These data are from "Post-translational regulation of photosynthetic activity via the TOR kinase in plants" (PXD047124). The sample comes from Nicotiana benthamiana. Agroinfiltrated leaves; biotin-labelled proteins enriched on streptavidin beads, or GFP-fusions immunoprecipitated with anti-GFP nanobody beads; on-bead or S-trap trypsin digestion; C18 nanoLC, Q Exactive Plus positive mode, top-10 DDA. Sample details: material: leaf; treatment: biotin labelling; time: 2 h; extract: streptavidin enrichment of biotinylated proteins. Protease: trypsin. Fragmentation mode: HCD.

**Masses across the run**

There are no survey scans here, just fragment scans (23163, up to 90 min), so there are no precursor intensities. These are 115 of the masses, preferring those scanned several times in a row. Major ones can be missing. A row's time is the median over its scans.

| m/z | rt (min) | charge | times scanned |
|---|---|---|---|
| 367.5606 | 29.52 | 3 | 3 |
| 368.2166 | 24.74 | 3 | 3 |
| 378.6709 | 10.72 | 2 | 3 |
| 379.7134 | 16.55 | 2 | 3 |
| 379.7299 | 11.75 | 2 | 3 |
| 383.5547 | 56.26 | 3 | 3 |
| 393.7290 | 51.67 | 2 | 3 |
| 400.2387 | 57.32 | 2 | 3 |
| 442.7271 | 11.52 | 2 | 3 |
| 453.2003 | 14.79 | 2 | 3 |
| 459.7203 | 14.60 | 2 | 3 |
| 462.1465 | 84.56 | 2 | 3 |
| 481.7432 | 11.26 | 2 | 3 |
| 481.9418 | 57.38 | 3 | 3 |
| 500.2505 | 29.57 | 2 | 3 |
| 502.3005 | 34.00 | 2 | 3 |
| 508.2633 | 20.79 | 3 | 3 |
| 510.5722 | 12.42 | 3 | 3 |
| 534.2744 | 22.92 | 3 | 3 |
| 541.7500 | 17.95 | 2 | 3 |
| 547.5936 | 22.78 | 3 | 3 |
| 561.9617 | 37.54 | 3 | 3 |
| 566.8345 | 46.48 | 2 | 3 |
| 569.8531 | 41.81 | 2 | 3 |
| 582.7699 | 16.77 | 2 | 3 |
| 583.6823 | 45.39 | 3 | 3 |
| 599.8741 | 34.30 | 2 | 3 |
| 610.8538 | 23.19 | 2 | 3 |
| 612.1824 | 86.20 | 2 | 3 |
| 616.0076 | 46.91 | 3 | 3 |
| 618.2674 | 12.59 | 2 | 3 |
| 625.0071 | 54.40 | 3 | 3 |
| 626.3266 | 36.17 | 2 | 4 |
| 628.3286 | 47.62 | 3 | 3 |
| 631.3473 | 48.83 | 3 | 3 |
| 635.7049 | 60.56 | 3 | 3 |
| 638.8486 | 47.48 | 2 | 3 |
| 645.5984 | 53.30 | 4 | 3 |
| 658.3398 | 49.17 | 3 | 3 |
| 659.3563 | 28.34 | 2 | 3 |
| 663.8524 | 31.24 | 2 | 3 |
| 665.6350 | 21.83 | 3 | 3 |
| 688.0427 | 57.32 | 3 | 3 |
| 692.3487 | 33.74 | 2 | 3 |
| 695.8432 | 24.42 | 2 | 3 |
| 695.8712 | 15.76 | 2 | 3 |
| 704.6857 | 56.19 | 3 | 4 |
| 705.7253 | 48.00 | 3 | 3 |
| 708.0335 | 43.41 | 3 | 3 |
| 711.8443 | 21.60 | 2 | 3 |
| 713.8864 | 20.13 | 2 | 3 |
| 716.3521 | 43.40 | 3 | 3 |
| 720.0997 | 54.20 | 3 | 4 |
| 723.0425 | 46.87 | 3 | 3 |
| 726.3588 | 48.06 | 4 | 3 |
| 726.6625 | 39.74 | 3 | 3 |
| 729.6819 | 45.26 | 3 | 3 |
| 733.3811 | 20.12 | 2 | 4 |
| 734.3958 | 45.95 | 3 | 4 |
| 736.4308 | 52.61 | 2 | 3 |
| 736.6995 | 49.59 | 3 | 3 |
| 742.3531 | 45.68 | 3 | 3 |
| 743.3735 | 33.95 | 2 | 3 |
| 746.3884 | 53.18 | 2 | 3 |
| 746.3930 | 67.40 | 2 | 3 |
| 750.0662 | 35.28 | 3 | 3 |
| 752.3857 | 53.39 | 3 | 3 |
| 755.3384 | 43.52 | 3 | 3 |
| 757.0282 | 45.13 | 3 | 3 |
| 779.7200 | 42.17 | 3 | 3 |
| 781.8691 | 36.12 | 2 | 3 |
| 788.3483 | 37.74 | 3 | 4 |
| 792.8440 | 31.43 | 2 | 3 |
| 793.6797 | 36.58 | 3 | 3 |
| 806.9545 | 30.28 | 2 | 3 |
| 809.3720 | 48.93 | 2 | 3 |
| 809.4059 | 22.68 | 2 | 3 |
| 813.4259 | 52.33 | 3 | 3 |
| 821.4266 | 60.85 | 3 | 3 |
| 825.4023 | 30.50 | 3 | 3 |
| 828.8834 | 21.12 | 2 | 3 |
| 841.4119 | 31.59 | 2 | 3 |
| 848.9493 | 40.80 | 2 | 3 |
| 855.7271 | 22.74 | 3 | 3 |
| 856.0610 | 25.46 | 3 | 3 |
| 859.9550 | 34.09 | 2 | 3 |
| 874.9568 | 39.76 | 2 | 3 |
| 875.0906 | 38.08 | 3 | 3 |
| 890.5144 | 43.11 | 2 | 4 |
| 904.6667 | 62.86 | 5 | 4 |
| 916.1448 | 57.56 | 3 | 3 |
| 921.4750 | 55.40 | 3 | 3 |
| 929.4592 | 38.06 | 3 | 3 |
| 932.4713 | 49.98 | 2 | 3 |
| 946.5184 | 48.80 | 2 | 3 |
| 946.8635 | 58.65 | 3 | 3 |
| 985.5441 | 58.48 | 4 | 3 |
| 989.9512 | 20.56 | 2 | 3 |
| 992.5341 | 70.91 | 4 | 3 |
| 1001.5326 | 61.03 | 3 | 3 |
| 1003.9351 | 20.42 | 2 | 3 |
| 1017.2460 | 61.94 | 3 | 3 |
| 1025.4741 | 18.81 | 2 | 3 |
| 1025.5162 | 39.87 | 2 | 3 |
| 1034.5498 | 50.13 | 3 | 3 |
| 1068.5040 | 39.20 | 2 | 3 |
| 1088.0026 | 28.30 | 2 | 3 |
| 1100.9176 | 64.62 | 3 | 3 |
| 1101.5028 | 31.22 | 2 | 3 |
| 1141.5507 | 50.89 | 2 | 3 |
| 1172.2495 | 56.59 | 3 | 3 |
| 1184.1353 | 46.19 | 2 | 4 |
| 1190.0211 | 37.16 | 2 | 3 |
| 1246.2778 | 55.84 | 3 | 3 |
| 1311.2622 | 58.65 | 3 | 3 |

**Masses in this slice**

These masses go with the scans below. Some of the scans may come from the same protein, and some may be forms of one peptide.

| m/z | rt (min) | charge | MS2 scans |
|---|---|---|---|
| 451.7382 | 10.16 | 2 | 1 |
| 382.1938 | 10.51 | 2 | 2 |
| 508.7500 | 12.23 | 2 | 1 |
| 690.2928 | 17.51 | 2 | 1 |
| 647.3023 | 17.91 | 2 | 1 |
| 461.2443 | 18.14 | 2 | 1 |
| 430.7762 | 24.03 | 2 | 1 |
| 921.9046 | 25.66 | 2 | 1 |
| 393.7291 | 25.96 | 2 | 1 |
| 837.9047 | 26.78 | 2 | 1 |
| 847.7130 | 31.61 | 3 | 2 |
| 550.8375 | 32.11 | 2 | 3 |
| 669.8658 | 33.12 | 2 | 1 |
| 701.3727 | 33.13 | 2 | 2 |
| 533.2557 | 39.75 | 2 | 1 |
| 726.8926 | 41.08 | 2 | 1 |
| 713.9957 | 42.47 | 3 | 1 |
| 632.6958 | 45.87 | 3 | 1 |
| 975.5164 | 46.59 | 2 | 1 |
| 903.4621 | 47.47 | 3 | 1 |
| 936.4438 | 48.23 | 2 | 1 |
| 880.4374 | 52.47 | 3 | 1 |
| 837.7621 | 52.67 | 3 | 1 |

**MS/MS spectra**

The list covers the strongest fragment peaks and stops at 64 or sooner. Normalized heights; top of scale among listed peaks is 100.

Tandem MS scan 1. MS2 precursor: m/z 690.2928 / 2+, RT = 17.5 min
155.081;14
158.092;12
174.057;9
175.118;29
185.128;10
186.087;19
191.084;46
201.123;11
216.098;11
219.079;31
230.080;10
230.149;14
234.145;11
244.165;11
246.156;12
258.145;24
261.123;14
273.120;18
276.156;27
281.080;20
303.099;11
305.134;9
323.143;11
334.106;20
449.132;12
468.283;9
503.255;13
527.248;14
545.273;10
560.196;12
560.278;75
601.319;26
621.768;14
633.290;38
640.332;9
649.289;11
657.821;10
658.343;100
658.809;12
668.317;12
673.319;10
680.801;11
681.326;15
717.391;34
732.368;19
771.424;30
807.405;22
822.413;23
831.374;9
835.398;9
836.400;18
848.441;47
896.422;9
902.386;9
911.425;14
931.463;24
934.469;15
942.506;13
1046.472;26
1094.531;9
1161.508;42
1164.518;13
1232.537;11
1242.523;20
Annotated peaks:
* 276.156 = y2 +EK
* 601.319 = y5 +PEV
* 658.343 = y6 +G
* 771.424 = y7 +I
* 931.463 = y8 +C[Carbamidomethyl]
* 1046.472 = y9 +D
* 1161.508 = y10 +D
* 1232.537 = y11 +A
* 219.079 = b2 +M[Oxidation]A
* 334.106 = b3 +D
* 449.132 = b4 +D
* 258.145 = y2-H2O
* 640.332 = y6-H2O
* 155.081 = b2-CH4SO
* 191.084 = a2
Assignment: M[Oxidation]ADDC[Carbamidomethyl]IGPEVEK 99%

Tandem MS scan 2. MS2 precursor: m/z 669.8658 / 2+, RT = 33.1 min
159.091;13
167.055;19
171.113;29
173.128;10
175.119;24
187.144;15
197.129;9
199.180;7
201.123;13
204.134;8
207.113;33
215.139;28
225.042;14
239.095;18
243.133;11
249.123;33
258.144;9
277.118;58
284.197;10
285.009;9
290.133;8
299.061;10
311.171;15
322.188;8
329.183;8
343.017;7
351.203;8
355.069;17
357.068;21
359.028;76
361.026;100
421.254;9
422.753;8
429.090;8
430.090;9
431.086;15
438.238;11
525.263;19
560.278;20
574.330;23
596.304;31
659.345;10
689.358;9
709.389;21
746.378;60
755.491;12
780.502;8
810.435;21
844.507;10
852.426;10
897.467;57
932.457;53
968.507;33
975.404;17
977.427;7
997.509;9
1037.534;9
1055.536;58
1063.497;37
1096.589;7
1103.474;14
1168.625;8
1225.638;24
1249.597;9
Annotated peaks:
* 204.134 = y2 +GK
* 351.203 = y3 +F
* 438.238 = y4 +S
* 525.263 = y5 +S
* 596.304 = y6 +A
* 709.389 = y7 +I
* 810.435 = y8 +T
* 897.467 = y9 +S
* 968.507 = y10 +A
* 1055.536 = y11 +S
* 1168.625 = y12 +L
* 1225.638 = y13 +G
* 171.113 = b2 +IG
* 284.197 = b3 +L
* 1037.534 = y11-H2O
* 258.144 = int GLS
* 329.183 = int GLSA
Assignment: IGLSASTIASSFGK 99%
Likely interfering peptide: FEMWGDGLQTR (2+, m/z 670.31): y1 175.119, b2 277.118, y5 574.330, y6 689.358, y7 746.378, y8 932.457, y9 1063.497

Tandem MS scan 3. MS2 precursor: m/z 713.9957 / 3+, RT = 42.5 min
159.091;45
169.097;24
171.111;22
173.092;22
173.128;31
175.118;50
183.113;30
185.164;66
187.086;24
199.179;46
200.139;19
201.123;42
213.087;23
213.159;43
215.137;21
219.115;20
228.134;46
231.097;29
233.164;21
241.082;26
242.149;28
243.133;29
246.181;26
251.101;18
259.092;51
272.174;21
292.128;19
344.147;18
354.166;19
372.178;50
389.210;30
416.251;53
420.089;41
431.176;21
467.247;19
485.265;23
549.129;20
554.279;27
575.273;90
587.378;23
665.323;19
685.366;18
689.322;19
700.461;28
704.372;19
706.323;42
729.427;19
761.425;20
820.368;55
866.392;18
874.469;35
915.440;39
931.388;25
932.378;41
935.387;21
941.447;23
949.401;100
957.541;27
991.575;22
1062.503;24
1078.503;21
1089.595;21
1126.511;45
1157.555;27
Annotated peaks:
* 389.210 = y3 +NQK
* 575.273 = y5 +GE
* 706.323 = y6 +M
* 820.368 = y7 +N
* 949.401 = y8 +E
* 1062.503 = y9 +I
* 941.447 = y16²⁺
* 259.092 = b2 +EE
* 372.178 = b3 +L
* 485.265 = b4 +I
* 685.366 = b6 +SL
* 915.440 = b8 +DD
* 1078.503 = b9 +Y
* 931.388 = y8-H2O
* 932.378 = y8-NH3
* 241.082 = b2-H2O
* 354.166 = b3-H2O
* 467.247 = b4-H2O
* 554.279 = b5-H2O
* 231.097 = a2
* 344.147 = int LDD
* 431.176 = int SLDD
Assignment: EELISLDDYIENMGENQK 99%

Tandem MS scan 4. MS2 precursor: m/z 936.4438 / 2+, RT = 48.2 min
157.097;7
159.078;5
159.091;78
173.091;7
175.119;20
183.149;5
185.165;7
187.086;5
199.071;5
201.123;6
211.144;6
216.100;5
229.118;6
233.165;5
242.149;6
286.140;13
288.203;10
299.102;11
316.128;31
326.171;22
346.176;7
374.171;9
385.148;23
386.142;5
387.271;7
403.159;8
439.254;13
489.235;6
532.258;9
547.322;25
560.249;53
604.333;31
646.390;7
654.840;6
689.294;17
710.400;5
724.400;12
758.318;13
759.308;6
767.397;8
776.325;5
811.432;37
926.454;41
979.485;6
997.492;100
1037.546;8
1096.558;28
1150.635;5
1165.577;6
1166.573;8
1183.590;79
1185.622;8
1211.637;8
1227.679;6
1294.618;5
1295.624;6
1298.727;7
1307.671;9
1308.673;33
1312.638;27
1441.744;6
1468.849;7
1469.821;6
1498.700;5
Annotated peaks:
* 175.119 = y1 +R
* 288.203 = y2 +I
* 387.271 = y3 +V
* 724.400 = y6 +SSY
* 811.432 = y7 +S
* 926.454 = y8 +D
* 997.492 = y9 +A
* 1096.558 = y10 +V
* 1183.590 = y11 +S
* 1312.638 = y12 +E
* 1498.700 = y13 +W
* 374.171 = b3 +[Gln->pyro-Glu]-QYV
* 560.249 = b4 +W
* 689.294 = b5 +E
* 776.325 = b6 +S
* 979.485 = y9-H2O
* 1165.577 = y11-H2O
* 1166.573 = y11-NH3
* 1294.618 = y12-H2O
* 1295.624 = y12-NH3
* 758.318 = b6-H2O
* 346.176 = a3
* 532.258 = a4
* 286.140 = int VAD
* 316.128 = int WE
* 385.148 = int WES-H2O
* 403.159 = int WES
* 159.091 = immonium W
Assignment: [Gln->pyro-Glu]-QYVWESVADSSSYVIR 99%

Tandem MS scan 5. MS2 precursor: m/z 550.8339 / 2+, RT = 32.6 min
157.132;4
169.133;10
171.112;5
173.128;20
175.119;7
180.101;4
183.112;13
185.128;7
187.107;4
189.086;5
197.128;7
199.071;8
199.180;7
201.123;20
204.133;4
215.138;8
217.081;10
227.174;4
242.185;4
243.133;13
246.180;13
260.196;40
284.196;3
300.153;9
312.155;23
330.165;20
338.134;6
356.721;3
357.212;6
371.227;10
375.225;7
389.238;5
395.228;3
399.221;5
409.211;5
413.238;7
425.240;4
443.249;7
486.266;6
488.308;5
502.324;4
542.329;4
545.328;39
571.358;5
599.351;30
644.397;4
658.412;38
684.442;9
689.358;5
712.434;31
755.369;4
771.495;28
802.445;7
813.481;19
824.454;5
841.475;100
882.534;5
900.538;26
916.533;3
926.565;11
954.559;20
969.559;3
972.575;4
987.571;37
Annotated peaks:
* 246.180 = y2 +VK
* 375.225 = y3 +E
* 488.308 = y4 +L
* 545.328 = y5 +G
* 658.412 = y6 +L
* 771.495 = y7 +L
* 900.538 = y8 +E
* 987.571 = y9 +S
* 201.123 = b2 +LS
* 330.165 = b3 +E
* 443.249 = b4 +L
* 357.212 = y3-H2O
* 882.534 = y8-H2O
* 969.559 = y9-H2O
* 183.112 = b2-H2O
* 312.155 = b3-H2O
* 425.240 = b4-H2O
* 173.128 = a2
* 171.112 = int LG
* 189.086 = int SE-CO
* 199.071 = int SE-H2O
* 199.180 = int LL-CO
* 215.138 = int EL-CO
* 217.081 = int SE
* 227.174 = int LL
* 243.133 = int EL
* 284.196 = int LLG
* 300.153 = int GLE
* 399.221 = int GLEV
* 413.238 = int ELLG
Assignment: LSELLGLEVK 99%

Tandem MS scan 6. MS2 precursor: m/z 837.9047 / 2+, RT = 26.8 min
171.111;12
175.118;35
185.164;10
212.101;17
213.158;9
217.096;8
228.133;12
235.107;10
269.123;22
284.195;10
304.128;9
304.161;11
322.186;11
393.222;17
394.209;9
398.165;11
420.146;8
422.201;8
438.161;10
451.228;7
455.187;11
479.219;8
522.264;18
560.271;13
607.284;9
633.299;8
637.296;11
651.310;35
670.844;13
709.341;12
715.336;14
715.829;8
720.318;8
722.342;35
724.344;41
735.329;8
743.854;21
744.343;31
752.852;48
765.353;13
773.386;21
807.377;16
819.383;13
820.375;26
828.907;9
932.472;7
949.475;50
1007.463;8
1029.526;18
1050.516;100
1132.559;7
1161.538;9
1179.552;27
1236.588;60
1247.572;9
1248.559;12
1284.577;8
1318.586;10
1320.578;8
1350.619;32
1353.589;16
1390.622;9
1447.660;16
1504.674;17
Annotated peaks:
* 175.118 = y1 +R
* 322.186 = y2 +F
* 393.222 = y3 +A
* 522.264 = y4 +E
* 651.310 = y5 +E
* 722.342 = y6 +A
* 949.475 = y8 +LN
* 1050.516 = y9 +T
* 1179.552 = y10 +E
* 1236.588 = y11 +G
* 1350.619 = y12 +N
* 1447.660 = y13 +P
* 724.344 = y13²⁺
* 1504.674 = y14 +G
* 752.852 = y14²⁺
* 171.111 = b2 +AV
* 228.133 = b3 +G
* 633.299 = y5-H2O
* 1161.538 = y10-H2O
* 715.336 = y13-H2O²⁺
* 715.829 = y13-NH3²⁺
* 743.854 = y14-H2O²⁺
* 744.343 = y14-NH3²⁺
* 422.201 = b5-NH3
* 479.219 = b6-NH3
* 607.284 = b7-H2O
* 1007.463 = b11-NH3
* 828.907 = precursor-H2O²⁺
* 212.101 = int PN
* 269.123 = int GPN
* 398.165 = int PNGE
Assignment: AVGPNGETLNAEEAFR 99%

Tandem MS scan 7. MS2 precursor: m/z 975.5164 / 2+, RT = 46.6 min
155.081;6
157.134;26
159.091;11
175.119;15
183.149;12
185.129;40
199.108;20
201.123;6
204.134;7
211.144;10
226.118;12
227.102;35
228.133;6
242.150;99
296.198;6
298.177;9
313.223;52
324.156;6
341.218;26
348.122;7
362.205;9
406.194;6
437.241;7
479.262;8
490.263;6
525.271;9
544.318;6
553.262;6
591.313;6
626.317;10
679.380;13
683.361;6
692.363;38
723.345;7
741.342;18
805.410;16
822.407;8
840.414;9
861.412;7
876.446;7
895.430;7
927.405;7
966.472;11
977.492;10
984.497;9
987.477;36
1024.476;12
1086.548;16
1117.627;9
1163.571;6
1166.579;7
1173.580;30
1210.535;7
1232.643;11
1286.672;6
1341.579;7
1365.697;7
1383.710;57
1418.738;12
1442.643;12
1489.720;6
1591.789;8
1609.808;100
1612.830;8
Annotated peaks:
* 204.134 = y2 +GK
* 362.205 = y4 +GT
* 525.271 = y5 +Y
* 626.317 = y6 +T
* 741.342 = y7 +D
* 840.414 = y8 +V
* 987.477 = y9 +F
* 1086.548 = y10 +V
* 1173.580 = y11 +S
* 1286.672 = y12 +L
* 1383.710 = y13 +P
* 692.363 = y13²⁺
* 1609.808 = y15 +PE
* 805.410 = y15²⁺
* 185.129 = b2 +AI
* 242.150 = b3 +G
* 341.218 = b4 +V
* 822.407 = y8-H2O
* 1365.697 = y13-H2O
* 683.361 = y13-H2O²⁺
* 1591.789 = y15-H2O
* 157.134 = a2
* 313.223 = a4
* 183.149 = int PL-CO
* 199.108 = int PE-CO
* 201.123 = int LS
* 211.144 = int PL
* 227.102 = int PE
* 298.177 = int PLS
* 324.156 = int PEP
* 437.241 = int PEPL
* 544.318 = int PLSVF
Assignment: AIGVPEPLSVFVDTYGTGK 99%

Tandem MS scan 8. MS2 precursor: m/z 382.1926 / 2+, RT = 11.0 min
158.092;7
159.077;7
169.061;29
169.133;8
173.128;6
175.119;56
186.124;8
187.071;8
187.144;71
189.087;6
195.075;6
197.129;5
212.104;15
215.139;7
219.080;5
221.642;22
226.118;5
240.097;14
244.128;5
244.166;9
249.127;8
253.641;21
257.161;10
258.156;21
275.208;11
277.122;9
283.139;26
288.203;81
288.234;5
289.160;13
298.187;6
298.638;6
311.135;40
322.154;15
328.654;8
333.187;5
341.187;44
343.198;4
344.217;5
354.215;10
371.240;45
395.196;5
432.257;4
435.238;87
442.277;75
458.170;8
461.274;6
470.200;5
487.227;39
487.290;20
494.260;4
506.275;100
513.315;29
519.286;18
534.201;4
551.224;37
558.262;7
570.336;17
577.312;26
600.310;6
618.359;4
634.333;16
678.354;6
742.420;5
Annotated peaks:
* 175.119 = y1 +R
* 288.203 = y2 +I
* 435.238 = y3 +M[Oxidation]
* 506.275 = y4 +A
* 253.641 = y4²⁺
* 577.312 = y5 +A
* 289.160 = y5²⁺
* 634.333 = y6 +G
* 187.071 = b2 +EG
* 158.092 = y1-NH3
* 371.240 = y3-CH4SO
* 442.277 = y4-CH4SO
* 221.642 = y4-CH4SO²⁺
* 513.315 = y5-CH4SO
* 257.161 = y5-CH4SO²⁺
* 570.336 = y6-CH4SO
* 169.061 = b2-H2O
* 240.097 = b3-H2O
* 311.135 = b4-H2O
* 458.170 = b5-H2O
* 159.077 = a2
* 219.080 = int AM[Oxidation]
Assignment: EGAAM[Oxidation]IR 99%

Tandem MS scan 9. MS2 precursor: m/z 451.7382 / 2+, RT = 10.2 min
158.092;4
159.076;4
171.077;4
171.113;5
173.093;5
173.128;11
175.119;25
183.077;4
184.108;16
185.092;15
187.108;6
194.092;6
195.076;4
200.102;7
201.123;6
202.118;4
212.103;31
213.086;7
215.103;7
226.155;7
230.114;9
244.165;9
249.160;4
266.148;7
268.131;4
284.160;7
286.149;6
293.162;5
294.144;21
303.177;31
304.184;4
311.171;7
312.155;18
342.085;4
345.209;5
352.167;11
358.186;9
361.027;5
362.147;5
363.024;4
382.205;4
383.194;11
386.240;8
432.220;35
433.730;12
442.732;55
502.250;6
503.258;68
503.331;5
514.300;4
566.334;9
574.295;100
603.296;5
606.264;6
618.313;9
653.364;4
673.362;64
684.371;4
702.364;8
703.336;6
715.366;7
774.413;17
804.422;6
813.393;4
Annotated peaks:
* 175.119 = y1 +R
* 303.177 = y3 +GA
* 432.220 = y4 +E
* 503.258 = y5 +A
* 574.295 = y6 +A
* 673.362 = y7 +V
* 774.413 = y8 +T
* 230.114 = b2 +QT
* 158.092 = y1-NH3
* 286.149 = y3-NH3
* 212.103 = b2-H2O
* 213.086 = b2-NH3
* 311.171 = b3-H2O
* 312.155 = b3-NH3
* 382.205 = b4-H2O
* 383.194 = b4-NH3
* 202.118 = a2
* 442.732 = precursor-H2O²⁺
* 171.113 = int VA
* 173.128 = int TV-CO
* 201.123 = int TV
Assignment: QTVAAEGAR 99%

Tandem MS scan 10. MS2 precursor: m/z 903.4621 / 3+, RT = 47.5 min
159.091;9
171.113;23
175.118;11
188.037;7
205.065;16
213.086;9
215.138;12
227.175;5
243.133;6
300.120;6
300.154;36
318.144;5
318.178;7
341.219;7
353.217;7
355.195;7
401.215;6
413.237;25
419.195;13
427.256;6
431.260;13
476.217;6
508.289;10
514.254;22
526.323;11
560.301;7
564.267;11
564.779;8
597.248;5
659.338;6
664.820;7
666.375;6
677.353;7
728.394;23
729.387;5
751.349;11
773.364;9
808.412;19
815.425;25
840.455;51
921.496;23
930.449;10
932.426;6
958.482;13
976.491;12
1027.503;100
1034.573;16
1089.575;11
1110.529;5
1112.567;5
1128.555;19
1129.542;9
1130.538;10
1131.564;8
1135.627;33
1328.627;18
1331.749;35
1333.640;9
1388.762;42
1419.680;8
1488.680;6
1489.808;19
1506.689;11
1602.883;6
Annotated peaks:
* 318.178 = y3 +GNK
* 431.260 = y4 +L
* 560.301 = y5 +E
* 728.394 = y7 +PA
* 815.425 = y8 +S
* 930.449 = y9 +D
* 1027.503 = y10 +P
* 514.254 = y10²⁺
* 1128.555 = y11 +T
* 564.779 = y11²⁺
* 1419.680 = y14 +SGF
* 1506.689 = y15 +S
* 171.113 = b2 +AV
* 300.154 = b3 +E
* 413.237 = b4 +L
* 526.323 = b5 +L
* 976.491 = b9
* 1089.575 = b10 +L
* 1110.529 = y11-H2O
* 1488.680 = y15-H2O
* 958.482 = b9-H2O
* 213.086 = int PD
* 215.138 = int EL-CO
* 227.175 = int LL
* 243.133 = int EL
* 300.120 = int PDS
* 597.248 = int PDSPAE
Assignment: AVELLYDTALISSGFTPDSPAELGNK 99%
Likely interfering peptide: GM[Oxidation]LTGPVTILNWSFVR (2+, m/z 903.98): y1 175.118, b2 205.065, b4 419.195, b5 476.217, y4 508.289, y6 808.412, y7 921.496, y8 1034.573, y9 1135.627, y11 1331.749, y12 1388.762, y13 1489.808

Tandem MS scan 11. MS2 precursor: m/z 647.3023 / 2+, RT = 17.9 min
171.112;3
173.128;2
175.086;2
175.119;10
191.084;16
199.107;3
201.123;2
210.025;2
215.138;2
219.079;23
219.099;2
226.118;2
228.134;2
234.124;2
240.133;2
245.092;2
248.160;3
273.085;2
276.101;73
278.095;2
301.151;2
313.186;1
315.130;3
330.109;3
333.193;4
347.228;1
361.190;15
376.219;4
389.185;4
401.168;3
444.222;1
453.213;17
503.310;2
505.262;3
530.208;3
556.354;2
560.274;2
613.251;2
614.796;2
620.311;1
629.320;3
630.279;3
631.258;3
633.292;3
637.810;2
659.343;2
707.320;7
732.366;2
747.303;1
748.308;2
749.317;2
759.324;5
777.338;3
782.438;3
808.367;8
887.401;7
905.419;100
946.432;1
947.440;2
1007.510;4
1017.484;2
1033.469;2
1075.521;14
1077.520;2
Annotated peaks:
* 376.219 = y3 +TQK
* 505.262 = y4 +E
* 707.320 = y6 +SD
* 808.367 = y7 +T
* 905.419 = y8 +P
* 453.213 = y8²⁺
* 1075.521 = y10 +GL
* 219.079 = b2 +SM
* 276.101 = b3 +G
* 389.185 = b4 +L
* 887.401 = y8-H2O
* 191.084 = a2
* 361.190 = a4
* 171.112 = int GL
* 199.107 = int PT
* 401.168 = int PTSD
* 530.208 = int PTSDE
* 631.258 = int PTSDET
Assignment: SMGLPTSDETQK 99%

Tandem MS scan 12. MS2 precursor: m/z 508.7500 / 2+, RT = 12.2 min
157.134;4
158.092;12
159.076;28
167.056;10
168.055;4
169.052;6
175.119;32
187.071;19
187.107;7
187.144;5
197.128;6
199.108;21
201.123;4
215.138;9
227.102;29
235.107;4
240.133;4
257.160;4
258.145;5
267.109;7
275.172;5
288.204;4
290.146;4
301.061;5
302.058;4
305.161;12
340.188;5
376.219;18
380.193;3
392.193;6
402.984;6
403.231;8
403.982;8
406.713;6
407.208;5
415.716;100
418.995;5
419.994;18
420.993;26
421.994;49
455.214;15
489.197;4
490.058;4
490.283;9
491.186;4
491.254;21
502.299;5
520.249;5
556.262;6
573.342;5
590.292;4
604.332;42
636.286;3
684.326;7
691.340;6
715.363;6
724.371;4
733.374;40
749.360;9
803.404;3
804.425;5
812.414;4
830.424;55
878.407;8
Annotated peaks:
* 275.172 = y2 +QK
* 376.219 = y3 +T
* 604.332 = y5 +ID
* 733.374 = y6 +E
* 830.424 = y7 +P
* 415.716 = y7²⁺
* 187.071 = b2 +GE
* 257.160 = y2-H2O
* 258.145 = y2-NH3
* 715.363 = y6-H2O
* 812.414 = y7-H2O
* 406.713 = y7-H2O²⁺
* 407.208 = y7-NH3²⁺
* 159.076 = a2
* 199.108 = int EP-CO
* 227.102 = int EP
* 340.188 = int PEI
* 455.214 = int PEID
* 556.262 = int PEIDT
Assignment: GEPEIDTQK 99%

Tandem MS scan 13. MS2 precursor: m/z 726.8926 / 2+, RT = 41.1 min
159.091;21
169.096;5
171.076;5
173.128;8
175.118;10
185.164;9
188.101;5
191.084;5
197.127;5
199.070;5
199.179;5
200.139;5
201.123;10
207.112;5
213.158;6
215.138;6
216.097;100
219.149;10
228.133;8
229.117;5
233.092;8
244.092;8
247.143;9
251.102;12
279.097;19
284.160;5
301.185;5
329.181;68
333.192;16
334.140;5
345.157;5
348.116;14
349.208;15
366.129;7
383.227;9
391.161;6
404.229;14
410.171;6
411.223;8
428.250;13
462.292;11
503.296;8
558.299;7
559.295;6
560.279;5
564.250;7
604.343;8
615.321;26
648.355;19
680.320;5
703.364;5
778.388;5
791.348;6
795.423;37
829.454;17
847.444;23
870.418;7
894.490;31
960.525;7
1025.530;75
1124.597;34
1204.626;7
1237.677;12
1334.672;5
Annotated peaks:
* 349.208 = y3 +TTK
* 462.292 = y4 +I
* 648.355 = y6 +GE
* 795.423 = y7 +F
* 894.490 = y8 +V
* 1025.530 = y9 +M
* 1124.597 = y10 +V
* 1237.677 = y11 +L
* 216.097 = b2 +TN
* 329.181 = b3 +L
* 428.250 = b4 +V
* 559.295 = b5 +M
* 778.388 = y7-NH3
* 199.070 = b2-NH3
* 411.223 = b4-NH3
* 188.101 = a2
* 301.185 = a3
* 185.164 = int LV-CO
* 197.127 = int IT-H2O
* 200.139 = int NL-CO
* 213.158 = int LV
* 215.138 = int IT
* 219.149 = int VF-CO
* 228.133 = int NL
* 247.143 = int VF
* 334.140 = int FGE
Assignment: TNLVMVFGEITTK 99%

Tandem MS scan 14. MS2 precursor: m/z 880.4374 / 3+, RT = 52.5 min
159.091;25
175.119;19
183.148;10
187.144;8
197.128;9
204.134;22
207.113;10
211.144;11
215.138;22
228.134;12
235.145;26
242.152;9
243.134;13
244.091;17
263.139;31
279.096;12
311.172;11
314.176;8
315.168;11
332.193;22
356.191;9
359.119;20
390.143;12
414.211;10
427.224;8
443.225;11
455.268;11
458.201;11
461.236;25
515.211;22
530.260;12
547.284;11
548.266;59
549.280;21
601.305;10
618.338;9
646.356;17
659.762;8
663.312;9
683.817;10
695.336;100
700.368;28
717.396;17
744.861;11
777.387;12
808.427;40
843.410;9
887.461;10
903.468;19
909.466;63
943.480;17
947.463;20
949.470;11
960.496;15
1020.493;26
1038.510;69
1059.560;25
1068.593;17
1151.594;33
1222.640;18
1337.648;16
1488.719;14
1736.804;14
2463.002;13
Annotated peaks:
* 204.134 = y2 +GK
* 332.193 = y3 +Q
* 461.236 = y4 +E
* 548.266 = y5 +S
* 695.336 = y6 +F
* 808.427 = y7 +L
* 909.466 = y8 +T
* 1038.510 = y9 +E
* 1151.594 = y10 +L
* 1222.640 = y11 +A
* 1337.648 = y12 +D
* 263.139 = b2 +VY
* 646.356 = b6
* 717.396 = b7 +A
* 903.468 = b8 +W
* 960.496 = b9 +G
* 1059.560 = b10 +V
* 1488.719 = b14
* 315.168 = y3-NH3
* 443.225 = y4-H2O
* 530.260 = y5-H2O
* 1020.493 = y9-H2O
* 700.368 = b7-NH3
* 235.145 = a2
* 187.144 = int TL-CO
* 197.128 = int TL-H2O
* 215.138 = int TL
* 228.134 = int NL
* 243.134 = int LE
* 244.091 = int DQ
* 356.191 = int GNLA
* 359.119 = int DQD
* 414.211 = int AWGV
* 458.201 = int WGVD
* 159.091 = immonium W
Assignment: VYVGNLAWGVDQDALETLFSEQGK 99%

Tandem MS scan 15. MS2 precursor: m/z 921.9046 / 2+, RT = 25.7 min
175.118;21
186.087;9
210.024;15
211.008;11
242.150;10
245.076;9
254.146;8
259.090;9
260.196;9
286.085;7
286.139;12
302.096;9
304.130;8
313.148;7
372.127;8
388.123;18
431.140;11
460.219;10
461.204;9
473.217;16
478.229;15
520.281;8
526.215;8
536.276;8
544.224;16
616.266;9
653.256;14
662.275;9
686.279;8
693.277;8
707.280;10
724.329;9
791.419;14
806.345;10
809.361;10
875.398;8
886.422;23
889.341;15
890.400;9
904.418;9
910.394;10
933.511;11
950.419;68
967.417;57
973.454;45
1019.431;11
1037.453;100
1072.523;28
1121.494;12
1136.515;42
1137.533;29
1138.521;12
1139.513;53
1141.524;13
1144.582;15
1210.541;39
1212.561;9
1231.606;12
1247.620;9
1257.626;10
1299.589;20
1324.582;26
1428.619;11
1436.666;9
Annotated peaks:
* 175.118 = y1 +R
* 653.256 = y5
* 950.419 = y8 +PSL
* 1037.453 = y9 +S
* 1136.515 = y10 +V
* 1299.589 = y11 +Y
* 1428.619 = y12 +E
* 286.139 = b3 +LGD
* 544.224 = b5 +EE
* 707.280 = b6 +Y
* 806.345 = b7 +V
* 886.422 = y8-CH4SO
* 973.454 = y9-CH4SO
* 1019.431 = y9-H2O
* 1072.523 = y10-CH4SO
* 526.215 = b5-H2O
* 302.096 = int GDE
* 431.140 = int GDEE
Assignment: LGDEEYVSPSLSDM[Oxidation]ER 99%

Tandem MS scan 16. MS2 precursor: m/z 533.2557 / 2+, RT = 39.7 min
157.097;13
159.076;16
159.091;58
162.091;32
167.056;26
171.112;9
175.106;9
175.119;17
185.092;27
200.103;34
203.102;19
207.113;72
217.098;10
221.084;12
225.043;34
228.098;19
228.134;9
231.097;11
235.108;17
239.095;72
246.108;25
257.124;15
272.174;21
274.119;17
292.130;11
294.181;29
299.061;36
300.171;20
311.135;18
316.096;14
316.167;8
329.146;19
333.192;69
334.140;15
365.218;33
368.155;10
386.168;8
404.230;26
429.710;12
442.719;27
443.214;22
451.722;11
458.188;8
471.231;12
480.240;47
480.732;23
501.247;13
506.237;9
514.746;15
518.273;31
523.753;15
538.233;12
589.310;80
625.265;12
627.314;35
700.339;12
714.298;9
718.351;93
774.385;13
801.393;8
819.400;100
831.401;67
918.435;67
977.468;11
Annotated peaks:
* 294.181 = y2 +FK
* 365.218 = y3 +A
* 480.240 = y4 +D
* 627.314 = y5 +F
* 774.385 = y6 +F
* 831.401 = y7 +G
* 918.435 = y8 +S
* 235.108 = b2 +FS
* 292.130 = b3 +G
* 217.098 = b2-H2O
* 274.119 = b3-H2O
* 207.113 = a2
* 334.140 = int FDA
Assignment: FSGFFDAFK 99%

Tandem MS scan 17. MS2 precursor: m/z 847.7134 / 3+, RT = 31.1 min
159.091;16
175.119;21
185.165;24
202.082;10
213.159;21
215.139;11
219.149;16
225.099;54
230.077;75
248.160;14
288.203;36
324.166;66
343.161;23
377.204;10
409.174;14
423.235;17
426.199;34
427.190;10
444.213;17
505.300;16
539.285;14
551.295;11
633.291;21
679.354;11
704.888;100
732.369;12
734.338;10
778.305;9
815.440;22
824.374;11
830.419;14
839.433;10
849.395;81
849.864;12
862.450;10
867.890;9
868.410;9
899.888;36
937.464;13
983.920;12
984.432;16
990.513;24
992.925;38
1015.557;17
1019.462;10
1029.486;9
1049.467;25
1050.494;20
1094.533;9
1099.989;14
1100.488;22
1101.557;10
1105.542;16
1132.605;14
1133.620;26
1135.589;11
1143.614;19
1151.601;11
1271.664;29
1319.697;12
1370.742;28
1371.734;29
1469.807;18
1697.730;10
Annotated peaks:
* 248.160 = y2 +TK
* 377.204 = y3 +E
* 505.300 = y4 +K
* 862.450 = y7 +DEI
* 990.513 = y9 +GA
* 1105.542 = y10 +D
* 1697.730 = y15
* 899.888 = y16²⁺ +T
* 992.925 = y17²⁺ +W
* 1049.467 = y18²⁺ +L
* 1099.989 = y19²⁺ +T
* 230.077 = b2 +DN
* 343.161 = b3 +L
* 444.213 = b4 +T
* 867.890 = y16-CH4SO²⁺
* 983.920 = y17-H2O²⁺
* 426.199 = b4-H2O
* 539.285 = b5-H2O
* 202.082 = a2
* 159.091 = immonium W
* 1100.488 = y19²⁺+i
Assignment: DNLTLWTSDM[Oxidation]QDDGADEIKETK 99%

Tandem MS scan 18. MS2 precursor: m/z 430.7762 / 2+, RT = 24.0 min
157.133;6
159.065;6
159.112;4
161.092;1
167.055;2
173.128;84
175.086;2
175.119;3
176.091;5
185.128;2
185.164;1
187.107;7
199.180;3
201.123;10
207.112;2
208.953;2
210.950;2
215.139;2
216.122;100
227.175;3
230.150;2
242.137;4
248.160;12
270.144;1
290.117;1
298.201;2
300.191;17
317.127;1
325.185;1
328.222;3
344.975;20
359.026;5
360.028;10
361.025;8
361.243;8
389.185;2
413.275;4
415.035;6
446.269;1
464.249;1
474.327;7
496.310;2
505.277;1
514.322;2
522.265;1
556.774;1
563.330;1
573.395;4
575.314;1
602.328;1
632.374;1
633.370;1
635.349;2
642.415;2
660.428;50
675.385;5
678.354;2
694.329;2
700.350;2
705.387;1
Annotated peaks:
* 248.160 = y2 +TK
* 361.243 = y3 +L
* 474.327 = y4 +L
* 573.395 = y5 +V
* 660.428 = y6 +S
* 201.123 = b2 +SI
* 230.150 = y2-H2O
* 642.415 = y6-H2O
* 270.144 = b3-H2O
* 173.128 = a2
* 159.112 = int SV-CO
* 187.107 = int SV
* 199.180 = int LL-CO
* 215.139 = int LT
* 227.175 = int LL
* 300.191 = int ISV
* 328.222 = int LLT
* 413.275 = int ISVL
Assignment: SISVLLTK 90%

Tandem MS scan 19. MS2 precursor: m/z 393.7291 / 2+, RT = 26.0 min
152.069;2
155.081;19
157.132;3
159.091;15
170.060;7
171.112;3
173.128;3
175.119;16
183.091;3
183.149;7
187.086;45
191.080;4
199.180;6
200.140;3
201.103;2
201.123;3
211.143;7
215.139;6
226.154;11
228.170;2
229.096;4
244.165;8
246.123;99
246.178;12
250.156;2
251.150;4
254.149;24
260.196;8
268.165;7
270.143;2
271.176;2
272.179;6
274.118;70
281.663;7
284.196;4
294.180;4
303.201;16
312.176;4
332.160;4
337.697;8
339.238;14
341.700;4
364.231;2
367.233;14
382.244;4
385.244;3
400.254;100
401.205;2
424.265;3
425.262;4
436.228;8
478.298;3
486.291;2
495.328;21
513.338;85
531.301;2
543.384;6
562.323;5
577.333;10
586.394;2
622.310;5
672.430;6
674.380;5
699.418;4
Annotated peaks:
* 246.178 = y2 +VK
* 303.201 = y3 +G
* 400.254 = y4 +P
* 513.338 = y5 +L
* 699.418 = y6 +W
* 274.118 = b2 +SW
* 228.170 = y2-H2O
* 382.244 = y4-H2O
* 341.700 = y6-NH3²⁺
* 246.123 = a2
* 155.081 = int PG
* 183.149 = int LP-CO
* 211.143 = int LP
* 254.149 = int PGV
* 268.165 = int LPG
* 367.233 = int LPGV
* 159.091 = immonium W
Assignment: SWLPGVK 50%; or SWIPGVK 50%
Leucine and isoleucine cannot be told apart here.

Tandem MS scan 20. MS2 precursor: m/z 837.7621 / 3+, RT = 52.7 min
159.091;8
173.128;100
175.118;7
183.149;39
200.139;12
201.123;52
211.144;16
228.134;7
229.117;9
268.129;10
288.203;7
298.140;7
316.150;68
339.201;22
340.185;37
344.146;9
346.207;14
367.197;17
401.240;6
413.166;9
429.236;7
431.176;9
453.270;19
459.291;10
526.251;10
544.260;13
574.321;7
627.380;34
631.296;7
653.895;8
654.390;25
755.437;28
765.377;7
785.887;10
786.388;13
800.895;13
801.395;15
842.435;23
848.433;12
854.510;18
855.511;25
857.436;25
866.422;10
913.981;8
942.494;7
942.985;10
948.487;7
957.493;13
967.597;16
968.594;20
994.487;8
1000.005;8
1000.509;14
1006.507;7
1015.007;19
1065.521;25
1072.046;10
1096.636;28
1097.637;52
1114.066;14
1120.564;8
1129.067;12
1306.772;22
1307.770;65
Annotated peaks: no assignments
Assignment: no reliable match

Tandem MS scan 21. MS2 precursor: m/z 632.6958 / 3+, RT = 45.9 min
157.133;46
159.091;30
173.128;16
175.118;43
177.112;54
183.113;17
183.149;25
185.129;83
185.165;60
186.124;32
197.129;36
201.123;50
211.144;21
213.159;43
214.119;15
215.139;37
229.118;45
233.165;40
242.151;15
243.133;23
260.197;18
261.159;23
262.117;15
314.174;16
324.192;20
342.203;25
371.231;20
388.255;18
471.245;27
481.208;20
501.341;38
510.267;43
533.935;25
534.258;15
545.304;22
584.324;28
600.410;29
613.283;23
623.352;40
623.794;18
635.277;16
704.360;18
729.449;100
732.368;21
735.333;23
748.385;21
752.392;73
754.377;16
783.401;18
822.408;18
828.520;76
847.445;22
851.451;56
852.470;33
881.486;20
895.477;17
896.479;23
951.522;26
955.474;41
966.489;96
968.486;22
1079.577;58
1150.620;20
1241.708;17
Annotated peaks:
* 260.197 = y2 +IK
* 388.255 = y3 +Q
* 501.341 = y4 +L
* 600.410 = y5 +V
* 729.449 = y6 +E
* 828.520 = y7 +V
* 1241.708 = y11
* 213.159 = b2 +LV
* 342.203 = b3 +E
* 471.245 = b4 +E
* 584.324 = b5 +I
* 955.474 = b9
* 371.231 = y3-NH3
* 324.192 = b3-H2O
* 185.165 = a2
* 242.151 = int IAG
* 314.174 = int EIA
Assignment: LVEEIAGNELVEVLQIK 99%

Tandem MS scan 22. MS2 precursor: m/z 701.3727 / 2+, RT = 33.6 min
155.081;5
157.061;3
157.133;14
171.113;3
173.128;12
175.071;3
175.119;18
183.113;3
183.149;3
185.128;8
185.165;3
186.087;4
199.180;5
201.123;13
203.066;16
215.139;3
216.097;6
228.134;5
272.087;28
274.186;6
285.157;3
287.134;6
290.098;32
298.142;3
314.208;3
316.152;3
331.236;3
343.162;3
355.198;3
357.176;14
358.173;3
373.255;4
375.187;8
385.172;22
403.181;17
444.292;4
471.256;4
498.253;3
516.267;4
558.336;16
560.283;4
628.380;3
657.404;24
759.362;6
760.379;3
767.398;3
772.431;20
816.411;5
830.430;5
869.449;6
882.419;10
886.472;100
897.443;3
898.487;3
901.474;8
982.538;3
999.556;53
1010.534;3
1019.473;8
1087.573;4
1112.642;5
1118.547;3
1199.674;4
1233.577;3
Annotated peaks:
* 175.119 = y1 +R
* 274.186 = y2 +V
* 373.255 = y3 +V
* 444.292 = y4 +A
* 558.336 = y5 +N
* 657.404 = y6 +V
* 772.431 = y7 +D
* 886.472 = y8 +N
* 999.556 = y9 +I
* 1112.642 = y10 +L
* 1199.674 = y11 +S
* 203.066 = b2 +SD
* 290.098 = b3 +S
* 403.181 = b4 +L
* 516.267 = b5 +I
* 869.449 = y8-NH3
* 982.538 = y9-NH3
* 272.087 = b3-H2O
* 385.172 = b4-H2O
* 498.253 = b5-H2O
* 175.071 = a2
* 375.187 = a4
* 171.113 = int AV
* 173.128 = int SL-CO
* 183.113 = int SL-H2O
* 186.087 = int NA
* 201.123 = int SL
* 228.134 = int IN
* 285.157 = int VNA
* 298.142 = int DSL-H2O
* 314.208 = int SLI
* 316.152 = int DSL
* 343.162 = int IND
Assignment: SDSLINDVNAVVR 99%

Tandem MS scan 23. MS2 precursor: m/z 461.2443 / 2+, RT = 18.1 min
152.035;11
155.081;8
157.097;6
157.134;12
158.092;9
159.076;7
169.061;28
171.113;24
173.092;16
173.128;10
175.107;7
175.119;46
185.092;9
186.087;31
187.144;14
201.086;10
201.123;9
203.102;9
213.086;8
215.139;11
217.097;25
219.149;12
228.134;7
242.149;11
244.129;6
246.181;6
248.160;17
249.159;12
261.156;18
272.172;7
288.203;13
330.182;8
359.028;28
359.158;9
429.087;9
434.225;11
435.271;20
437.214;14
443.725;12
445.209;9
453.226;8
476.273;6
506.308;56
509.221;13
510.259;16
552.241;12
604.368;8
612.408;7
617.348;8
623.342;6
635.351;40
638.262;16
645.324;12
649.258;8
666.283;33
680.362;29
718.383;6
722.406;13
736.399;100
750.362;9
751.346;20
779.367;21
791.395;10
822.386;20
Annotated peaks:
* 175.119 = y1 +R
* 288.203 = y2 +L
* 435.271 = y3 +F
* 506.308 = y4 +A
* 635.351 = y5 +E
* 736.399 = y6 +T
* 186.087 = b2 +GQ
* 718.383 = y6-H2O
* 169.061 = b2-NH3
* 158.092 = a2
* 359.158 = int QTE
Assignment: GQTEAFLR 99%

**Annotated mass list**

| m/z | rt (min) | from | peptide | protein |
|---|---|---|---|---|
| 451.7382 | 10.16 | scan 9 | QTVAAEGAR | Mitochondrial carnitine/acylcarnitine carrier-like protein (A0A1U7VAA3) |
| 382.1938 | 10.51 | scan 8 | EGAAM[Oxidation]IR | pyridoxal 5'-phosphate synthase (glutamine hydrolyzing) (A0A1U7YLK6) |
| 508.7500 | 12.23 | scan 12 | GEPEIDTQK | Protein BOBBER 1 (A0A1S3YGN1) |
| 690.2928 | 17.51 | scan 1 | M[Oxidation]ADDC[Carbamidomethyl]IGPEVEK | Phosphoglycerate kinase (A0A1U7WUE6) |
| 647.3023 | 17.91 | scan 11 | SMGLPTSDETQK | Protein BOBBER 1 (A0A1S3YGN1) |
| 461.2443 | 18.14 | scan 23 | GQTEAFLR | Mitochondrial carnitine/acylcarnitine carrier-like protein (A0A1U7VAA3) |
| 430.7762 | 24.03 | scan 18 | SISVLLTK | Protein BOBBER 1 (A0A1S3YGN1) |
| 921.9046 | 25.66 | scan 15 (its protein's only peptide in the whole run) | LGDEEYVSPSLSDM[Oxidation]ER | BTB/POZ domain-containing protein At5g67385 (A0A1U7X7E5) (rests on one peptide) |
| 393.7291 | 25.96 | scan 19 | SWLPGVK (I or L uncertain) | a variant or close relative of Chlorophyll a-b binding protein, chloroplastic (A0A1U7W9G7) |
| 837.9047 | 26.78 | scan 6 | AVGPNGETLNAEEAFR | TPA1 (or a close relative) |
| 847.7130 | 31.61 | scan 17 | DNLTLWTSDM[Oxidation]QDDGADEIKETK | 14-3-3-like protein B (O49995) |
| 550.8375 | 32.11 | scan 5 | LSELLGLEVK | Phosphoglycerate kinase (A0A1U7WUE6) |
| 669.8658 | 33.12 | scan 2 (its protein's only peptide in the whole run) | IGLSASTIASSFGK | Pantothenate kinase 2 (A0A1U7XWK8) (rests on one peptide) |
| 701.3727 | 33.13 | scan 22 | SDSLINDVNAVVR | Protein BOBBER 1 (A0A1S3YGN1) |
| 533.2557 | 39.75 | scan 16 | FSGFFDAFK | Mitochondrial carnitine/acylcarnitine carrier-like protein (A0A1U7VAA3) |
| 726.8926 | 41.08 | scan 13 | TNLVMVFGEITTK | S-adenosylmethionine synthase (A0A1U7W6T8) |
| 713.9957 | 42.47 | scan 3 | EELISLDDYIENMGENQK | Heat shock protein 81-1-like (A0A1U7VZ16) |
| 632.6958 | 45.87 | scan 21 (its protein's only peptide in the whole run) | LVEEIAGNELVEVLQIK | polyribonucleotide nucleotidyltransferase (A0A1U7UU01) (rests on one peptide) |
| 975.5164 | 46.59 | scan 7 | AIGVPEPLSVFVDTYGTGK | S-adenosylmethionine synthase (A0A1U7W6T8) |
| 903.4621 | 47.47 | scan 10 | AVELLYDTALISSGFTPDSPAELGNK | Heat shock protein 81-1-like (A0A1U7VZ16) |
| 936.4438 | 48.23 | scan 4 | [Gln->pyro-Glu]-QYVWESVADSSSYVIR | Heat shock protein 81-1-like (A0A1U7VZ16) |
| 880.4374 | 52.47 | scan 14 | VYVGNLAWGVDQDALETLFSEQGK | 29 kDa ribonucleoprotein A, chloroplastic (Q08935) |
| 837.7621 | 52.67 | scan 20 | unknown | - |

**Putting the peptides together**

- Scans 1 and 5: 2 peptides of Phosphoglycerate kinase (LOC104227335, A0A1U7WUE6, Nicotiana sylvestris). These scans cover residues 84-105 of its 401 residues.
- Scans 3, 4 and 10: 3 peptides of Heat shock protein 81-1-like (LOC104218452, A0A1U7VZ16, Nicotiana sylvestris). These scans cover residues 232-247, 527-544 and 715-740 of its 798 residues.
- Scans 7 and 13: 2 peptides of S-adenosylmethionine synthase (LOC104223225, A0A1U7W6T8, Nicotiana sylvestris). These scans cover residues 48-60 and 309-327 of its 393 residues.
- Scans 9, 16 and 23: 3 peptides of Mitochondrial carnitine/acylcarnitine carrier-like protein (LOC104211417, A0A1U7VAA3, Nicotiana sylvestris). These scans cover residues 55-63, 88-95 and 248-256 of its 297 residues.
- Scans 11, 12, 18 and 22: 4 peptides of Protein BOBBER 1 (LOC107775992, A0A1S3YGN1, Nicotiana tabacum). These scans cover residues 54-66, 208-215, 228-236 and 266-277 of its 299 residues.